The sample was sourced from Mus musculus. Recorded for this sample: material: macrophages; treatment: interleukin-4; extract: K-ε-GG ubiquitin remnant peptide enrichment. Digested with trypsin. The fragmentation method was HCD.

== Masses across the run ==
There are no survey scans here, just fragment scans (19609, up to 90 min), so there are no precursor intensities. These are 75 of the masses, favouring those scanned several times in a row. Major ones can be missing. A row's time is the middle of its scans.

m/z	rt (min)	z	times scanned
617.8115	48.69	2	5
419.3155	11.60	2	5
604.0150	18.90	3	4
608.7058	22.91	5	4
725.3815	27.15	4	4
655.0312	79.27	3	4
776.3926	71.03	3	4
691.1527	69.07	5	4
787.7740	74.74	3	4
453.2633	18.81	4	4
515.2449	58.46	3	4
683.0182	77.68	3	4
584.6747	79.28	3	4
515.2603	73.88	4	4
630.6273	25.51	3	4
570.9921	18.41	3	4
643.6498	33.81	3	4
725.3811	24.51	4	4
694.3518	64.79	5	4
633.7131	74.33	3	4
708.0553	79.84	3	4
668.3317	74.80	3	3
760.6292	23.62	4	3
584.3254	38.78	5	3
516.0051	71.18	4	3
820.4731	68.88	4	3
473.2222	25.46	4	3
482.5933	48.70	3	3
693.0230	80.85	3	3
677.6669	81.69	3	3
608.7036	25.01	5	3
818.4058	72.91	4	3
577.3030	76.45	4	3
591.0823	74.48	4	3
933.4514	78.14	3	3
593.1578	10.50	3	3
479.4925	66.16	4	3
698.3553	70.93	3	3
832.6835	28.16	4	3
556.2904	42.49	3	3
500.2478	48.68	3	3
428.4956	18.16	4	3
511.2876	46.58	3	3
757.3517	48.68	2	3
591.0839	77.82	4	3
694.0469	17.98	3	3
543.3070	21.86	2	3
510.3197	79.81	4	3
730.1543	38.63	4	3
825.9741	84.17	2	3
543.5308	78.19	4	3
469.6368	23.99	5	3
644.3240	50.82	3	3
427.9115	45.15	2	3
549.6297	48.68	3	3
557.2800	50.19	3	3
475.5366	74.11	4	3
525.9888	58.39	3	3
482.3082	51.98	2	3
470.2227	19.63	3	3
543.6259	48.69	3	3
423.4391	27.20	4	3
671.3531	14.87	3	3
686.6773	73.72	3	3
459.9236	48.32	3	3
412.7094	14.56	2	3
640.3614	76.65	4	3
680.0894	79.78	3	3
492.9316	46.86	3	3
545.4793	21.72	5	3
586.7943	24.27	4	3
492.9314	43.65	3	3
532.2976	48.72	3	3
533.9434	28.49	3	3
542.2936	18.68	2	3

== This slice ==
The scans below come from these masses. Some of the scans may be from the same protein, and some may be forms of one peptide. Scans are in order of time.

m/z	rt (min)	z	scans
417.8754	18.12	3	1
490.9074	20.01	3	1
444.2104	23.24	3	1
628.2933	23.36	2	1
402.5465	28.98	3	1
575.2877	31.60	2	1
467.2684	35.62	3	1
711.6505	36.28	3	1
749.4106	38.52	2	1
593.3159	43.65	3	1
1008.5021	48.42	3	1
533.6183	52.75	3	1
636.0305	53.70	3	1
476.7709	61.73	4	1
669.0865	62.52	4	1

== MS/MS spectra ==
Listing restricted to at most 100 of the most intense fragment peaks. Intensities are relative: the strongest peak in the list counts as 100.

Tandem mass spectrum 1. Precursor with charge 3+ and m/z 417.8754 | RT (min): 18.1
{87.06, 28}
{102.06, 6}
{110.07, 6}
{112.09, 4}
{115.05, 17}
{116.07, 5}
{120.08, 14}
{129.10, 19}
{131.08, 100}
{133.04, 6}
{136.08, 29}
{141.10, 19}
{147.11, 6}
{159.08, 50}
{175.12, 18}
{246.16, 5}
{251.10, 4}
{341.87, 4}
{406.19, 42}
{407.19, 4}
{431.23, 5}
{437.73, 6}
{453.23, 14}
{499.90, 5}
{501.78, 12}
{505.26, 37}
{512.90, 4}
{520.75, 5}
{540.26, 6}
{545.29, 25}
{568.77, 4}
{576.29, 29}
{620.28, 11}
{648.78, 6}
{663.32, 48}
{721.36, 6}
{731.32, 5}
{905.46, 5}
Best hit: SASTK[+114.0429]SAVC[+57.0215]AR
Confidence: 0.99
Other possibilities: nothing close
Labelled peaks:
* 112.09 = imm R-NH3
* 131.08 = a2
* 133.04 = imm C(cam)
* 159.08 = b2
* 175.12 = y1
* 246.16 = y2
* 406.19 = y3
* 431.23 = internal STK[+114.0429]
* 453.23 = y7++
* 505.26 = y4
* 576.29 = y5
* 663.32 = y6
* 905.46 = y7

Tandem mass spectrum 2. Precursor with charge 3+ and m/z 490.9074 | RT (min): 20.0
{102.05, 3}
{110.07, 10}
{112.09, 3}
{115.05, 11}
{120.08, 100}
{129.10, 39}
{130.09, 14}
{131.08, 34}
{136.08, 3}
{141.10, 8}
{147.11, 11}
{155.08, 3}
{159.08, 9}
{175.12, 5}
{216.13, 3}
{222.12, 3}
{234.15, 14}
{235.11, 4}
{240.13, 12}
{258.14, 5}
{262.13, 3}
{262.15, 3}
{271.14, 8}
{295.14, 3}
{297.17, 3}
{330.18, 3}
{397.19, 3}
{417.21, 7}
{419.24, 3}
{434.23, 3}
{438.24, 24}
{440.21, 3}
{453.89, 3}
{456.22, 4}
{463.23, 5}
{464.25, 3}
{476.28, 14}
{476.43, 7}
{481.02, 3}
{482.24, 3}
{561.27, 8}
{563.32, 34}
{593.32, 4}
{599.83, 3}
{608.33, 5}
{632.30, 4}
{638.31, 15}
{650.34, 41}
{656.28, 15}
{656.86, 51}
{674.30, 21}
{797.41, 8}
Best hit: EKEATDFSSK[+114.0429]SK
Confidence: 0.99
Other possibilities: nothing close
Labelled peaks:
* 102.05 = a1
* 120.08 = imm F
* 129.10 = y1-H2O
* 130.09 = y1-NH3
* 147.11 = y1
* 216.13 = y2-H2O
* 234.15 = y2
* 235.11 = internal FS
* 240.13 = b2-H2O
* 258.14 = b2
* 271.14 = b5-H2O++
* 330.18 = internal SK[+114.0429]
* 417.21 = internal SSK[+114.0429]
* 440.21 = b4-H2O
* 476.28 = y3
* 563.32 = y4
* 650.34 = y5
* 656.28 = b6-H2O
* 674.30 = b6
* 797.41 = y6

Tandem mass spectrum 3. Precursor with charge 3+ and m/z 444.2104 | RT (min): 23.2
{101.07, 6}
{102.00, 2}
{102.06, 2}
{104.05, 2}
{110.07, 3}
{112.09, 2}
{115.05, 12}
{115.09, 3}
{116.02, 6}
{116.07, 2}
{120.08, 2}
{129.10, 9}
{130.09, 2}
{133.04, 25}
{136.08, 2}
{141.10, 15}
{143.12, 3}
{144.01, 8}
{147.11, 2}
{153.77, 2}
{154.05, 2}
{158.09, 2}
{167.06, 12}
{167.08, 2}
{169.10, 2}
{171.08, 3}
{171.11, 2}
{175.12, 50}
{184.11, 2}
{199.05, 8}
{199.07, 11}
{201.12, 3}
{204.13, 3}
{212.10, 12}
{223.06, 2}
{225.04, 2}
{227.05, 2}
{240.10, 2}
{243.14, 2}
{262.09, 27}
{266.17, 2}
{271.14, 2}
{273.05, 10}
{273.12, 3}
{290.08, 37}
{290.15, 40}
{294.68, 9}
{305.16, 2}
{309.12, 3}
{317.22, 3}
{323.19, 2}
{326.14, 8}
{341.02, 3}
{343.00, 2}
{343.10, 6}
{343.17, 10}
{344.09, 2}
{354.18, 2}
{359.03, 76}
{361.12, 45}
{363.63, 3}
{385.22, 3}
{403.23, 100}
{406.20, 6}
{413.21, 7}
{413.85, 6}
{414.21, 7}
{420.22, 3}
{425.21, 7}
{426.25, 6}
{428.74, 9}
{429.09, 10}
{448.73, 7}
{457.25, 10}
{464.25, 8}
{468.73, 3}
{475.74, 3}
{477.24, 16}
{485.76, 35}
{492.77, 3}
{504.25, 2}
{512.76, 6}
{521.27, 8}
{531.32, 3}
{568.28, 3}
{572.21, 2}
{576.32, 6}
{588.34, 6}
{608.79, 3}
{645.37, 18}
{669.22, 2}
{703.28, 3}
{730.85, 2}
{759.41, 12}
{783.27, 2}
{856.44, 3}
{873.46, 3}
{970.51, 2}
Best hit: C[+57.0215]EAPNNK[+114.0429]LDR
Confidence: 0.99
Other possibilities: nothing close
Labelled peaks:
* 102.06 = imm E
* 112.09 = imm R-NH3
* 133.04 = a1
* 141.10 = internal AP-CO
* 158.09 = y1-NH3
* 169.10 = internal AP
* 175.12 = y1
* 184.11 = internal PN-CO
* 212.10 = internal PN
* 262.09 = a2
* 273.12 = y2-NH3
* 290.08 = b2
* 290.15 = y2
* 323.19 = y4++
* 326.14 = internal PNN
* 343.10 = b3-H2O
* 361.12 = b3
* 385.22 = y3-H2O
* 403.23 = y3
* 477.24 = y7-NH3++
* 485.76 = y7++
* 512.76 = y8-NH3++
* 521.27 = y8++
* 568.28 = internal PNNK[+114.0429]
* 572.21 = b5
* 645.37 = y4
* 759.41 = y5
* 873.46 = y6
* 970.51 = y7

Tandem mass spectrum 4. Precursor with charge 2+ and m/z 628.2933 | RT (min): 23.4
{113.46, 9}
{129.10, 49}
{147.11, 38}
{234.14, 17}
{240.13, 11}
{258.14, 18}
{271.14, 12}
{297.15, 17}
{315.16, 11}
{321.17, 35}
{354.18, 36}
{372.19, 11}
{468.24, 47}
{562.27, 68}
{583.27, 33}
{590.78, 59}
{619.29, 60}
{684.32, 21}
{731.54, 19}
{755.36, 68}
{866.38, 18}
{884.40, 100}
Best hit: EK[+114.0429]EATDFSSK
Confidence: 0.99
Other possibilities: nothing close
Labelled peaks:
* 129.10 = y1-H2O
* 147.11 = y1
* 234.14 = y2
* 321.17 = y3
* 354.18 = b2-H2O
* 372.19 = b2
* 468.24 = y4
* 583.27 = y5
* 619.29 = parent-H2O++
* 684.32 = y6
* 755.36 = y7
* 866.38 = y8-H2O
* 884.40 = y8

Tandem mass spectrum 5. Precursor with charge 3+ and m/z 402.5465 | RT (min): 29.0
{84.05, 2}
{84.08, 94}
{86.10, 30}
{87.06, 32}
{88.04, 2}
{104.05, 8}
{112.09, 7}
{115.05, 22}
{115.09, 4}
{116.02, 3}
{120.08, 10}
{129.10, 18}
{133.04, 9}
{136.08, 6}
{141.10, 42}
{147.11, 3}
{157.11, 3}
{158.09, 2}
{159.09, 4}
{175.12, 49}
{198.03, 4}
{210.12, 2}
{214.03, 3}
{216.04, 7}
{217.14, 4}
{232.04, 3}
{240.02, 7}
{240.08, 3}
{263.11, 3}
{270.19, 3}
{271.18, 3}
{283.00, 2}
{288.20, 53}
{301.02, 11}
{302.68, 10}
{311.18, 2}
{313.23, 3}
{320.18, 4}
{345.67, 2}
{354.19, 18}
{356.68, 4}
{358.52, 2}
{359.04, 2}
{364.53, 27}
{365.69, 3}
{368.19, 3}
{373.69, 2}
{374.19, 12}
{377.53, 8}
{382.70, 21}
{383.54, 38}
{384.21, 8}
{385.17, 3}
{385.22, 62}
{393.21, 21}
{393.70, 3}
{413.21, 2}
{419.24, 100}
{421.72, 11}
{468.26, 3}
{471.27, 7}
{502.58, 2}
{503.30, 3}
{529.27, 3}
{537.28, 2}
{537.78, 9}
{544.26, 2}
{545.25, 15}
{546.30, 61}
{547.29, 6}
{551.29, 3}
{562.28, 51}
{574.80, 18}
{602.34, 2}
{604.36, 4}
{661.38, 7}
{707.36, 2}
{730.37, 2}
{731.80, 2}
Best hit: RLDC[+57.0215]K[+114.0429]MIR
Confidence: 0.99
Other possibilities: nothing close
Labelled peaks:
* 86.10 = imm L/I
* 88.04 = imm D
* 104.05 = imm M
* 112.09 = imm R-NH3
* 133.04 = imm C(cam)
* 157.11 = y1-H2O
* 158.09 = y1-NH3
* 175.12 = y1
* 210.12 = y3++
* 270.19 = b2
* 271.18 = y2-NH3
* 288.20 = y2
* 368.19 = b3-NH3
* 385.22 = b3
* 419.24 = y3
* 545.25 = b4
* 661.38 = y4

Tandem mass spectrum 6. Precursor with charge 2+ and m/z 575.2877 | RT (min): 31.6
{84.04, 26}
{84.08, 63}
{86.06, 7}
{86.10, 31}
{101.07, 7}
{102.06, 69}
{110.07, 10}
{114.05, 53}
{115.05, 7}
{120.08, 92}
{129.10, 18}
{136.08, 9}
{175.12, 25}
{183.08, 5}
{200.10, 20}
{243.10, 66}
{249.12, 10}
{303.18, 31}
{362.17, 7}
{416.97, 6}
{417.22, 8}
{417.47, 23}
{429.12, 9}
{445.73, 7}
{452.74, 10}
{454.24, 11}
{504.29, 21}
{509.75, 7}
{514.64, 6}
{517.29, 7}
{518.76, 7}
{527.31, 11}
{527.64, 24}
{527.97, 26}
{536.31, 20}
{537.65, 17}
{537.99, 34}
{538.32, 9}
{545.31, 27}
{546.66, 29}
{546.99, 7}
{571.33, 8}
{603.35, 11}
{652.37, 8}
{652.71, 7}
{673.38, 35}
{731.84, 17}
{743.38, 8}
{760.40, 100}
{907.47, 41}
Best hit: [+42.0106]-AEFSQK[+114.0429]QR
Confidence: 0.99
Other possibilities: nothing close
Labelled peaks:
* 84.04 = imm E-H2O
* 86.06 = a1
* 101.07 = imm Q
* 102.06 = imm E
* 114.05 = b1
* 120.08 = imm F
* 175.12 = y1
* 243.10 = b2
* 303.18 = y2
* 362.17 = a3
* 445.73 = y6-NH3++
* 454.24 = y6++
* 509.75 = y7-H2O++
* 518.76 = y7++
* 527.31 = y3-H2O
* 545.31 = y3
* 743.38 = y5-NH3
* 760.40 = y5
* 907.47 = y6

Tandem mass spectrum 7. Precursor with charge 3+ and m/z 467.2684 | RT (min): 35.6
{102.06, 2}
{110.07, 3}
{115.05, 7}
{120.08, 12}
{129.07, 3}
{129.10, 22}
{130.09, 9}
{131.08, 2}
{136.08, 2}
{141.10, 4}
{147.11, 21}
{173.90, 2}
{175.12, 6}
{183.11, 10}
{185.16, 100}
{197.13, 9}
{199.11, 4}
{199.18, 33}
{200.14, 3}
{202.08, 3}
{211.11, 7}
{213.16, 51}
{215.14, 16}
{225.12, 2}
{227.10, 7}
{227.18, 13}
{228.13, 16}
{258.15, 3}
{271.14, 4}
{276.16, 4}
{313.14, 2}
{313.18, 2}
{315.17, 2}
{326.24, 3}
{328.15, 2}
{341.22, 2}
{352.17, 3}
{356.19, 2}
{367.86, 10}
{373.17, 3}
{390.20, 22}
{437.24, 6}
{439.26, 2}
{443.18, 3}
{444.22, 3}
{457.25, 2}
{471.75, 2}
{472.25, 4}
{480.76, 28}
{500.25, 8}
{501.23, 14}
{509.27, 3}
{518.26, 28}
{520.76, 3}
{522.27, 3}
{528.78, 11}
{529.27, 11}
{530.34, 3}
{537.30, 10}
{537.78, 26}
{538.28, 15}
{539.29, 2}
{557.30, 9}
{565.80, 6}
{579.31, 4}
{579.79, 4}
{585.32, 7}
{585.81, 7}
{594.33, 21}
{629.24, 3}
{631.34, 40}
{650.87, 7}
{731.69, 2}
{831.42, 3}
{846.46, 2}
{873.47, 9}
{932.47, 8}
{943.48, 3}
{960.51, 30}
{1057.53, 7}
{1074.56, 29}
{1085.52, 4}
Best hit: VLINSK[+114.0429]LQNEK
Confidence: 0.99
Other possibilities: nothing close
Labelled peaks:
* 102.06 = imm E
* 129.10 = y1-H2O
* 130.09 = y1-NH3
* 147.11 = y1
* 185.16 = a2
* 199.18 = internal LI-CO
* 200.14 = internal IN-CO
* 202.08 = internal NS
* 213.16 = b2
* 227.18 = internal LI
* 228.13 = internal IN
* 258.15 = y2-H2O
* 276.16 = y2
* 315.17 = internal INS
* 326.24 = b3
* 341.22 = internal LIN
* 356.19 = internal LQN
* 373.17 = y3-NH3
* 390.20 = y3
* 437.24 = y6++
* 444.22 = internal NSK[+114.0429]
* 471.75 = y7-H2O++
* 472.25 = y7-NH3++
* 480.76 = y7++
* 500.25 = y4-H2O
* 501.23 = y4-NH3
* 518.26 = y4
* 528.78 = y8-H2O++
* 529.27 = y8-NH3++
* 537.78 = y8++
* 585.32 = y9-H2O++
* 585.81 = y9-NH3++
* 594.33 = y9++
* 631.34 = y5
* 650.87 = y10++
* 873.47 = y6
* 943.48 = y7-NH3
* 960.51 = y7
* 1057.53 = y8-NH3
* 1074.56 = y8

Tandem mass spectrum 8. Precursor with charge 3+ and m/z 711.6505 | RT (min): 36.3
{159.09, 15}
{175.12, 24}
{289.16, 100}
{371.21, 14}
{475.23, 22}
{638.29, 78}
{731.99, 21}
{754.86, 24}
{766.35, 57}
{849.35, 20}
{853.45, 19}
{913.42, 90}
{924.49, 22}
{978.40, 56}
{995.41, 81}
Best hit: ANDRDYNEK[+114.0429]FQYADNR
Confidence: 0.99
Other possibilities: nothing close
Labelled peaks:
* 175.12 = y1
* 289.16 = y2
* 475.23 = y4
* 638.29 = y5
* 766.35 = y6
* 849.35 = b7
* 913.42 = y7
* 978.40 = b8

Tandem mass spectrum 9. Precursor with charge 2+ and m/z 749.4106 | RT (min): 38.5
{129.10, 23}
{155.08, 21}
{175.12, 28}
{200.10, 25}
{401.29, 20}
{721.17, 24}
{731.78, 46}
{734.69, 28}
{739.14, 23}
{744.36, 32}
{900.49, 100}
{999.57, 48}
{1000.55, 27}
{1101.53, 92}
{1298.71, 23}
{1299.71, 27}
Best hit: AQGK[+114.0429]VGQAQDILR
Confidence: 0.90
Other possibilities: nothing close
Labelled peaks:
* 175.12 = y1
* 200.10 = b2
* 401.29 = y3
* 900.49 = y8
* 999.57 = y9
* 1298.71 = y11
* 1299.71 = y11 iso1

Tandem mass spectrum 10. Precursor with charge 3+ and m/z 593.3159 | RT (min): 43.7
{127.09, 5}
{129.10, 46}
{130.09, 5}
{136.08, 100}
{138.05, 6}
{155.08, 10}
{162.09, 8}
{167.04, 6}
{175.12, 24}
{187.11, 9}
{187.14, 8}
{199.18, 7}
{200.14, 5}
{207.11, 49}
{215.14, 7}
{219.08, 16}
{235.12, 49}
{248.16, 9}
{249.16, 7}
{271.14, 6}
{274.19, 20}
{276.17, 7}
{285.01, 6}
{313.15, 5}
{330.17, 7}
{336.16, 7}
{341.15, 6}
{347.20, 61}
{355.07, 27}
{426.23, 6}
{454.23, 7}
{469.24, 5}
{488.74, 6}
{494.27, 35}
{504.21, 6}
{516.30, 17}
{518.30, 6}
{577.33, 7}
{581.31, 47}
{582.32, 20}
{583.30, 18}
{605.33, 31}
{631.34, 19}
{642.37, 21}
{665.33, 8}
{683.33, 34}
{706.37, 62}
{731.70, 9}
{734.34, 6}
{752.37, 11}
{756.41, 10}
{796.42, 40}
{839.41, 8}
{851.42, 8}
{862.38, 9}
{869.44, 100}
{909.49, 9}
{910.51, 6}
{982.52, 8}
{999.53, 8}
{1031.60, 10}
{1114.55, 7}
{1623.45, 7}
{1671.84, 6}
Best hit: DVKPENLLYTSK[+114.0429]EK
Confidence: 0.90
Other possibilities: nothing close
Labelled peaks:
* 129.10 = y1-H2O
* 130.09 = y1-NH3
* 136.08 = imm Y
* 187.11 = a2
* 341.15 = internal PEN
* 454.23 = internal PENL
* 469.24 = internal KPEN
* 518.30 = y3
* 605.33 = y4
* 665.33 = b6-H2O
* 683.33 = b6
* 706.37 = y5
* 796.42 = b7
* 851.42 = y6-H2O
* 869.44 = y6
* 982.52 = y7

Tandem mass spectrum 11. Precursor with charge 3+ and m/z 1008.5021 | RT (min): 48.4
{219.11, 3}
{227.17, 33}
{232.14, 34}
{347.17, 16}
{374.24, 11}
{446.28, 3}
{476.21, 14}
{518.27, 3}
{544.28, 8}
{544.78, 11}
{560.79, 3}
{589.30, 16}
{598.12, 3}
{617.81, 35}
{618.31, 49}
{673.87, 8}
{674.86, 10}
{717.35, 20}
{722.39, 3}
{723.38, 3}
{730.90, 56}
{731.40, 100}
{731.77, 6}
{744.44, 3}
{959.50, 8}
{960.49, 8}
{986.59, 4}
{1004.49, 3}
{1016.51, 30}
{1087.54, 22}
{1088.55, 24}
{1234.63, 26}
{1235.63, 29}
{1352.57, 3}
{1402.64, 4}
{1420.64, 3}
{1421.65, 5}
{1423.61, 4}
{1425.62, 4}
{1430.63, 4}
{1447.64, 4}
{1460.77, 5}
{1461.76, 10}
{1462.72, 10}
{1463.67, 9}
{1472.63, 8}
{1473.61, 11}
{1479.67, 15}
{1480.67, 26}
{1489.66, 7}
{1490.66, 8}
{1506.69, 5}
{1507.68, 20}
Best hit: not identified

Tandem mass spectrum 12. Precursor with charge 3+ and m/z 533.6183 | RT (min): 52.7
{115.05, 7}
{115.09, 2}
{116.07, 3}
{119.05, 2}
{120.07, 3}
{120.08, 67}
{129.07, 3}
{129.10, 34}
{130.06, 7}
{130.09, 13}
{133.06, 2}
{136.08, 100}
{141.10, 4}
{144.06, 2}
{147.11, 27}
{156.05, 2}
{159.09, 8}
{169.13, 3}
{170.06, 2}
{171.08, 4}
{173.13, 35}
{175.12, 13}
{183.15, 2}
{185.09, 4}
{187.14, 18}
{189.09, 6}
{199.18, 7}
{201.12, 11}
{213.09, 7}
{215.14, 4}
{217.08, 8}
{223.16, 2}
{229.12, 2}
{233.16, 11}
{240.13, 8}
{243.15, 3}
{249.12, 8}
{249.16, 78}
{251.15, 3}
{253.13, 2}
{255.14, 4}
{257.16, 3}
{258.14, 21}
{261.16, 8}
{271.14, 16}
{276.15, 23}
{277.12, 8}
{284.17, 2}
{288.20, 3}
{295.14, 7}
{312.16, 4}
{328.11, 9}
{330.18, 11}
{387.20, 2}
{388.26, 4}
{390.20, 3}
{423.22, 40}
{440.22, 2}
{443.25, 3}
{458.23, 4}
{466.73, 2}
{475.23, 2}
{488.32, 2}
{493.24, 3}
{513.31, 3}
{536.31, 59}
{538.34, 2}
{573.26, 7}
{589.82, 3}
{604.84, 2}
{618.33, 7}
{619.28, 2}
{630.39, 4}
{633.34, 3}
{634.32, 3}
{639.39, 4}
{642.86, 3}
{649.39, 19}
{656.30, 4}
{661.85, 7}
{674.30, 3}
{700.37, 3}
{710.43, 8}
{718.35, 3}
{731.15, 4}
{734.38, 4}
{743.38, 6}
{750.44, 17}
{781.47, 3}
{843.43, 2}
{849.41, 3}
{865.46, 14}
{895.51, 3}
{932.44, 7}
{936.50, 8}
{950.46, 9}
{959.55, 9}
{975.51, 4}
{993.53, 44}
Best hit: LYSK[+114.0429]GADTILFEK
Confidence: 0.99
Other possibilities: nothing close
Labelled peaks:
* 120.08 = imm F
* 129.07 = internal GA
* 129.10 = y1-H2O
* 130.09 = y1-NH3
* 136.08 = imm Y
* 147.11 = y1
* 187.14 = internal TI-CO
* 189.09 = internal DT-CO
* 215.14 = internal TI
* 217.08 = internal DT
* 233.16 = internal LF-CO
* 249.12 = internal FE-CO
* 249.16 = a2
* 258.14 = y2-H2O
* 261.16 = internal LF
* 276.15 = y2
* 277.12 = internal FE
* 330.18 = internal SK[+114.0429]
* 390.20 = internal LFE
* 423.22 = y3
* 443.25 = internal DTIL
* 458.23 = internal SK[+114.0429]GA
* 466.73 = b8-H2O++
* 493.24 = internal YSK[+114.0429]
* 536.31 = y4
* 618.33 = y10++
* 649.39 = y5
* 661.85 = y11++
* 718.35 = b12-NH3++
* 734.38 = b6
* 743.38 = y12++
* 750.44 = y6
* 849.41 = b7
* 865.46 = y7
* 932.44 = b8-H2O
* 936.50 = y8
* 950.46 = b8
* 975.51 = y9-H2O
* 993.53 = y9

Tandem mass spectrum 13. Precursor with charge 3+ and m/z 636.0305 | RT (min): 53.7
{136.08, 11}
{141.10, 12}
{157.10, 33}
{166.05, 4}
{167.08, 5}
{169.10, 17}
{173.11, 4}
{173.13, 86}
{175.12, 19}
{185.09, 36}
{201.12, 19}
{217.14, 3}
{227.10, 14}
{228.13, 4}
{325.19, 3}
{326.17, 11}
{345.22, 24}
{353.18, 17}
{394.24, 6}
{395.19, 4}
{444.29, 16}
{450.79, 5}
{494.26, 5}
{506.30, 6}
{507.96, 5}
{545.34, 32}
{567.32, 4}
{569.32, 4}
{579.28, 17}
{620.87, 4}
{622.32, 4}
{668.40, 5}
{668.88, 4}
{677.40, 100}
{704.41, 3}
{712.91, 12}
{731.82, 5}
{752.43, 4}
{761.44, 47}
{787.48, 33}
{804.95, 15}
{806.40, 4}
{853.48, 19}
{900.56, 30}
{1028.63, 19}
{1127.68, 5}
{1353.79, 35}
Best hit: TVPSPAPEVQLK[+114.0429]TVGIR
Confidence: 0.99
Other possibilities: nothing close
Labelled peaks:
* 141.10 = internal PA-CO
* 157.10 = internal VG
* 167.08 = internal PS-H2O
* 169.10 = internal PA
* 173.11 = y3++
* 173.13 = a2
* 175.12 = y1
* 185.09 = internal PS
* 201.12 = b2
* 227.10 = internal PE
* 228.13 = internal VQ
* 326.17 = internal PEV
* 345.22 = y3
* 353.18 = internal PSPA
* 394.24 = y6++
* 395.19 = internal PAPE
* 444.29 = y4
* 450.79 = y7++
* 494.26 = internal PAPEV
* 506.30 = y8-NH3++
* 545.34 = y5
* 579.28 = internal PSPAPE
* 622.32 = internal PAPEVQ
* 668.40 = y11-H2O++
* 668.88 = y11-NH3++
* 677.40 = y11++
* 712.91 = y12++
* 752.43 = y13-H2O++
* 761.44 = y13++
* 787.48 = y6
* 804.95 = y14++
* 853.48 = y15++
* 900.56 = y7
* 1028.63 = y8
* 1127.68 = y9
* 1353.79 = y11

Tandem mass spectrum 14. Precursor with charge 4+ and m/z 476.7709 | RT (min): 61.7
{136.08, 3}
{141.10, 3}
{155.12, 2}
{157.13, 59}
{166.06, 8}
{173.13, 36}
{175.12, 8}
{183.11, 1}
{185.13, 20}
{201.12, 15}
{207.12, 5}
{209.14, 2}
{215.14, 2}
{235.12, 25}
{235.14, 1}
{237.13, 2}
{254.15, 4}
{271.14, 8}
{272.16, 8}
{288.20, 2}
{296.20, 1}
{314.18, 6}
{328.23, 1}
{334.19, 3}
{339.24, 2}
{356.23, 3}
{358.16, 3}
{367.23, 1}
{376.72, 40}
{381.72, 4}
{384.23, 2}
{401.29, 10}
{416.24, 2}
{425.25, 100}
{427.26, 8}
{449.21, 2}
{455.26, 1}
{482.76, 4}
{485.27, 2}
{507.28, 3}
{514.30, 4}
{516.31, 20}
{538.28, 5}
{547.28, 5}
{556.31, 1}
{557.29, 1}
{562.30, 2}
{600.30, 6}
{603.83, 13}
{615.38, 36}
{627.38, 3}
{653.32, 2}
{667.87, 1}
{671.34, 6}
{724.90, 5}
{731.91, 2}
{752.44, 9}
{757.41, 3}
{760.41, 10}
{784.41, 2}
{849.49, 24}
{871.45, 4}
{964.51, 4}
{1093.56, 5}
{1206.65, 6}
Best hit: ALSLAK[+114.0429]LEDPHVDIIR
Confidence: 0.99
Other possibilities: nothing close
Labelled peaks:
* 157.13 = a2
* 173.13 = internal LS-CO
* 175.12 = y1
* 183.11 = internal LS-H2O
* 185.13 = b2
* 201.12 = internal LS
* 207.12 = internal PH-CO
* 209.14 = internal HV-CO
* 235.12 = internal PH
* 237.13 = internal HV
* 254.15 = b3-H2O
* 272.16 = b3
* 288.20 = y2
* 314.18 = internal AK[+114.0429]
* 328.23 = internal K[+114.0429]L-CO
* 334.19 = internal PHV
* 356.23 = internal K[+114.0429]L
* 358.16 = internal LED
* 367.23 = b4-H2O
* 376.72 = y6++
* 401.29 = y3
* 416.24 = y7-H2O++
* 425.25 = y7++
* 427.26 = internal LAK[+114.0429]
* 449.21 = internal DPHV
* 482.76 = y8++
* 485.27 = internal K[+114.0429]LE
* 507.28 = y12+++
* 514.30 = internal SLAK[+114.0429]
* 516.31 = y4
* 538.28 = y9-H2O++
* 547.28 = y9++
* 556.31 = internal AK[+114.0429]LE
* 562.30 = internal PHVDI
* 600.30 = internal K[+114.0429]LED
* 603.83 = y10++
* 615.38 = y5
* 724.90 = y11++
* 752.44 = y6
* 760.41 = y12++
* 849.49 = y7
* 964.51 = y8
* 1093.56 = y9
* 1206.65 = y10

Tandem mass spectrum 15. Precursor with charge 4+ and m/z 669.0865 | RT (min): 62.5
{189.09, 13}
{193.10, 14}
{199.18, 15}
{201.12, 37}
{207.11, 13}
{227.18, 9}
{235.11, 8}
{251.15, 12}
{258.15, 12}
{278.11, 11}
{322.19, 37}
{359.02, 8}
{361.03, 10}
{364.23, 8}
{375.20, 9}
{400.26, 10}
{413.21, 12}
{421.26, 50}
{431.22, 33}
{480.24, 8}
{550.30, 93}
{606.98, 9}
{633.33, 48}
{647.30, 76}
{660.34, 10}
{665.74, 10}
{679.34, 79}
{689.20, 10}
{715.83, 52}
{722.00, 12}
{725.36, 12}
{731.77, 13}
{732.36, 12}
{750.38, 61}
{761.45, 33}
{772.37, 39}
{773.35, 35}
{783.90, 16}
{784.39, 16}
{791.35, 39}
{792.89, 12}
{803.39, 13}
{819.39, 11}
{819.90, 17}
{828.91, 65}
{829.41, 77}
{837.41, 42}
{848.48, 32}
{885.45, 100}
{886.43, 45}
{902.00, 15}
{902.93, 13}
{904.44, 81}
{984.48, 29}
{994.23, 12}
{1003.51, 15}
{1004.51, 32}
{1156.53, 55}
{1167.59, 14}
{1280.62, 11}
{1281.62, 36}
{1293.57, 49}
Best hit: STK[+114.0429]SGDTLLLLHHGDFSAEEVFR
Confidence: 0.99
Other possibilities: nothing close
Labelled peaks:
* 189.09 = b2
* 199.18 = internal LL-CO
* 207.11 = b3-H2O++
* 227.18 = internal LL
* 235.11 = internal FS
* 251.15 = internal LH
* 322.19 = y2
* 364.23 = internal LLH
* 413.21 = b3-H2O
* 421.26 = y3
* 431.22 = b3
* 550.30 = y4
* 647.30 = y11++
* 679.34 = y5
* 715.83 = y12++
* 732.36 = y6-H2O
* 750.38 = y6
* 772.37 = y13++
* 773.35 = b7-H2O
* 791.35 = b7
* 819.39 = y7-H2O
* 819.90 = y14-H2O++
* 828.91 = y14++
* 829.41 = y14++ iso1
* 837.41 = y7
* 885.45 = y15++
* 886.43 = b8-H2O
* 904.44 = b8
* 984.48 = y8
* 1156.53 = y10
* 1167.59 = b21-H2O++
* 1293.57 = y11

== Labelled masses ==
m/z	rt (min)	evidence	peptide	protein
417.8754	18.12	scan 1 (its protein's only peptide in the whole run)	SASTK[+114.0429]SAVC[+57.0215]AR	Ercc6l (rests on one peptide)
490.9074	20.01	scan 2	EKEATDFSSK[+114.0429]SK	Atp8b4
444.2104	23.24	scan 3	C[+57.0215]EAPNNK[+114.0429]LDR	Atp8b4
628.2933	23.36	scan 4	EK[+114.0429]EATDFSSK	Atp8b4
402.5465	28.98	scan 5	RLDC[+57.0215]K[+114.0429]MIR	Dok1
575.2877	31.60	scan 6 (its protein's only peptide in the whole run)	[+42.0106]-AEFSQK[+114.0429]QR	Mief2 (rests on one peptide)
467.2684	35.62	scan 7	VLINSK[+114.0429]LQNEK	Atp8b4
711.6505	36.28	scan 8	ANDRDYNEK[+114.0429]FQYADNR	Atp8b4
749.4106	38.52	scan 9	AQGK[+114.0429]VGQAQDILR	Dok1
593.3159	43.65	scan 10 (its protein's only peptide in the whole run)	DVKPENLLYTSK[+114.0429]EK	Mapkapk3 (rests on one peptide)
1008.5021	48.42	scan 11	not assigned	-
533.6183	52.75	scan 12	LYSK[+114.0429]GADTILFEK	Atp8b4
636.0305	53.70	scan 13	TVPSPAPEVQLK[+114.0429]TVGIR	Nup98
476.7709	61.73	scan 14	ALSLAK[+114.0429]LEDPHVDIIR	Tmem43
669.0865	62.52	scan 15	STK[+114.0429]SGDTLLLLHHGDFSAEEVFR	Tmem43

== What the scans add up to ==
- Scans 2, 3, 4, 7, 8 and 12: 6 peptides of Phospholipid-transporting ATPase (Atp8b4, A2ANX3). These scans cover residues 18-33, 117-127, 202-211, 432-443 and 559-571 of its 1194 residues.
- Scans 5 and 9: 2 peptides of Docking protein 1 (Dok1, P97465). These scans cover residues 59-66 and 254-266 of its 482 residues.
- Scans 14 and 15: 2 peptides of Transmembrane protein 43 (Tmem43, Q9DBS1). These scans cover residues 205-220 and 276-298 of its 400 residues.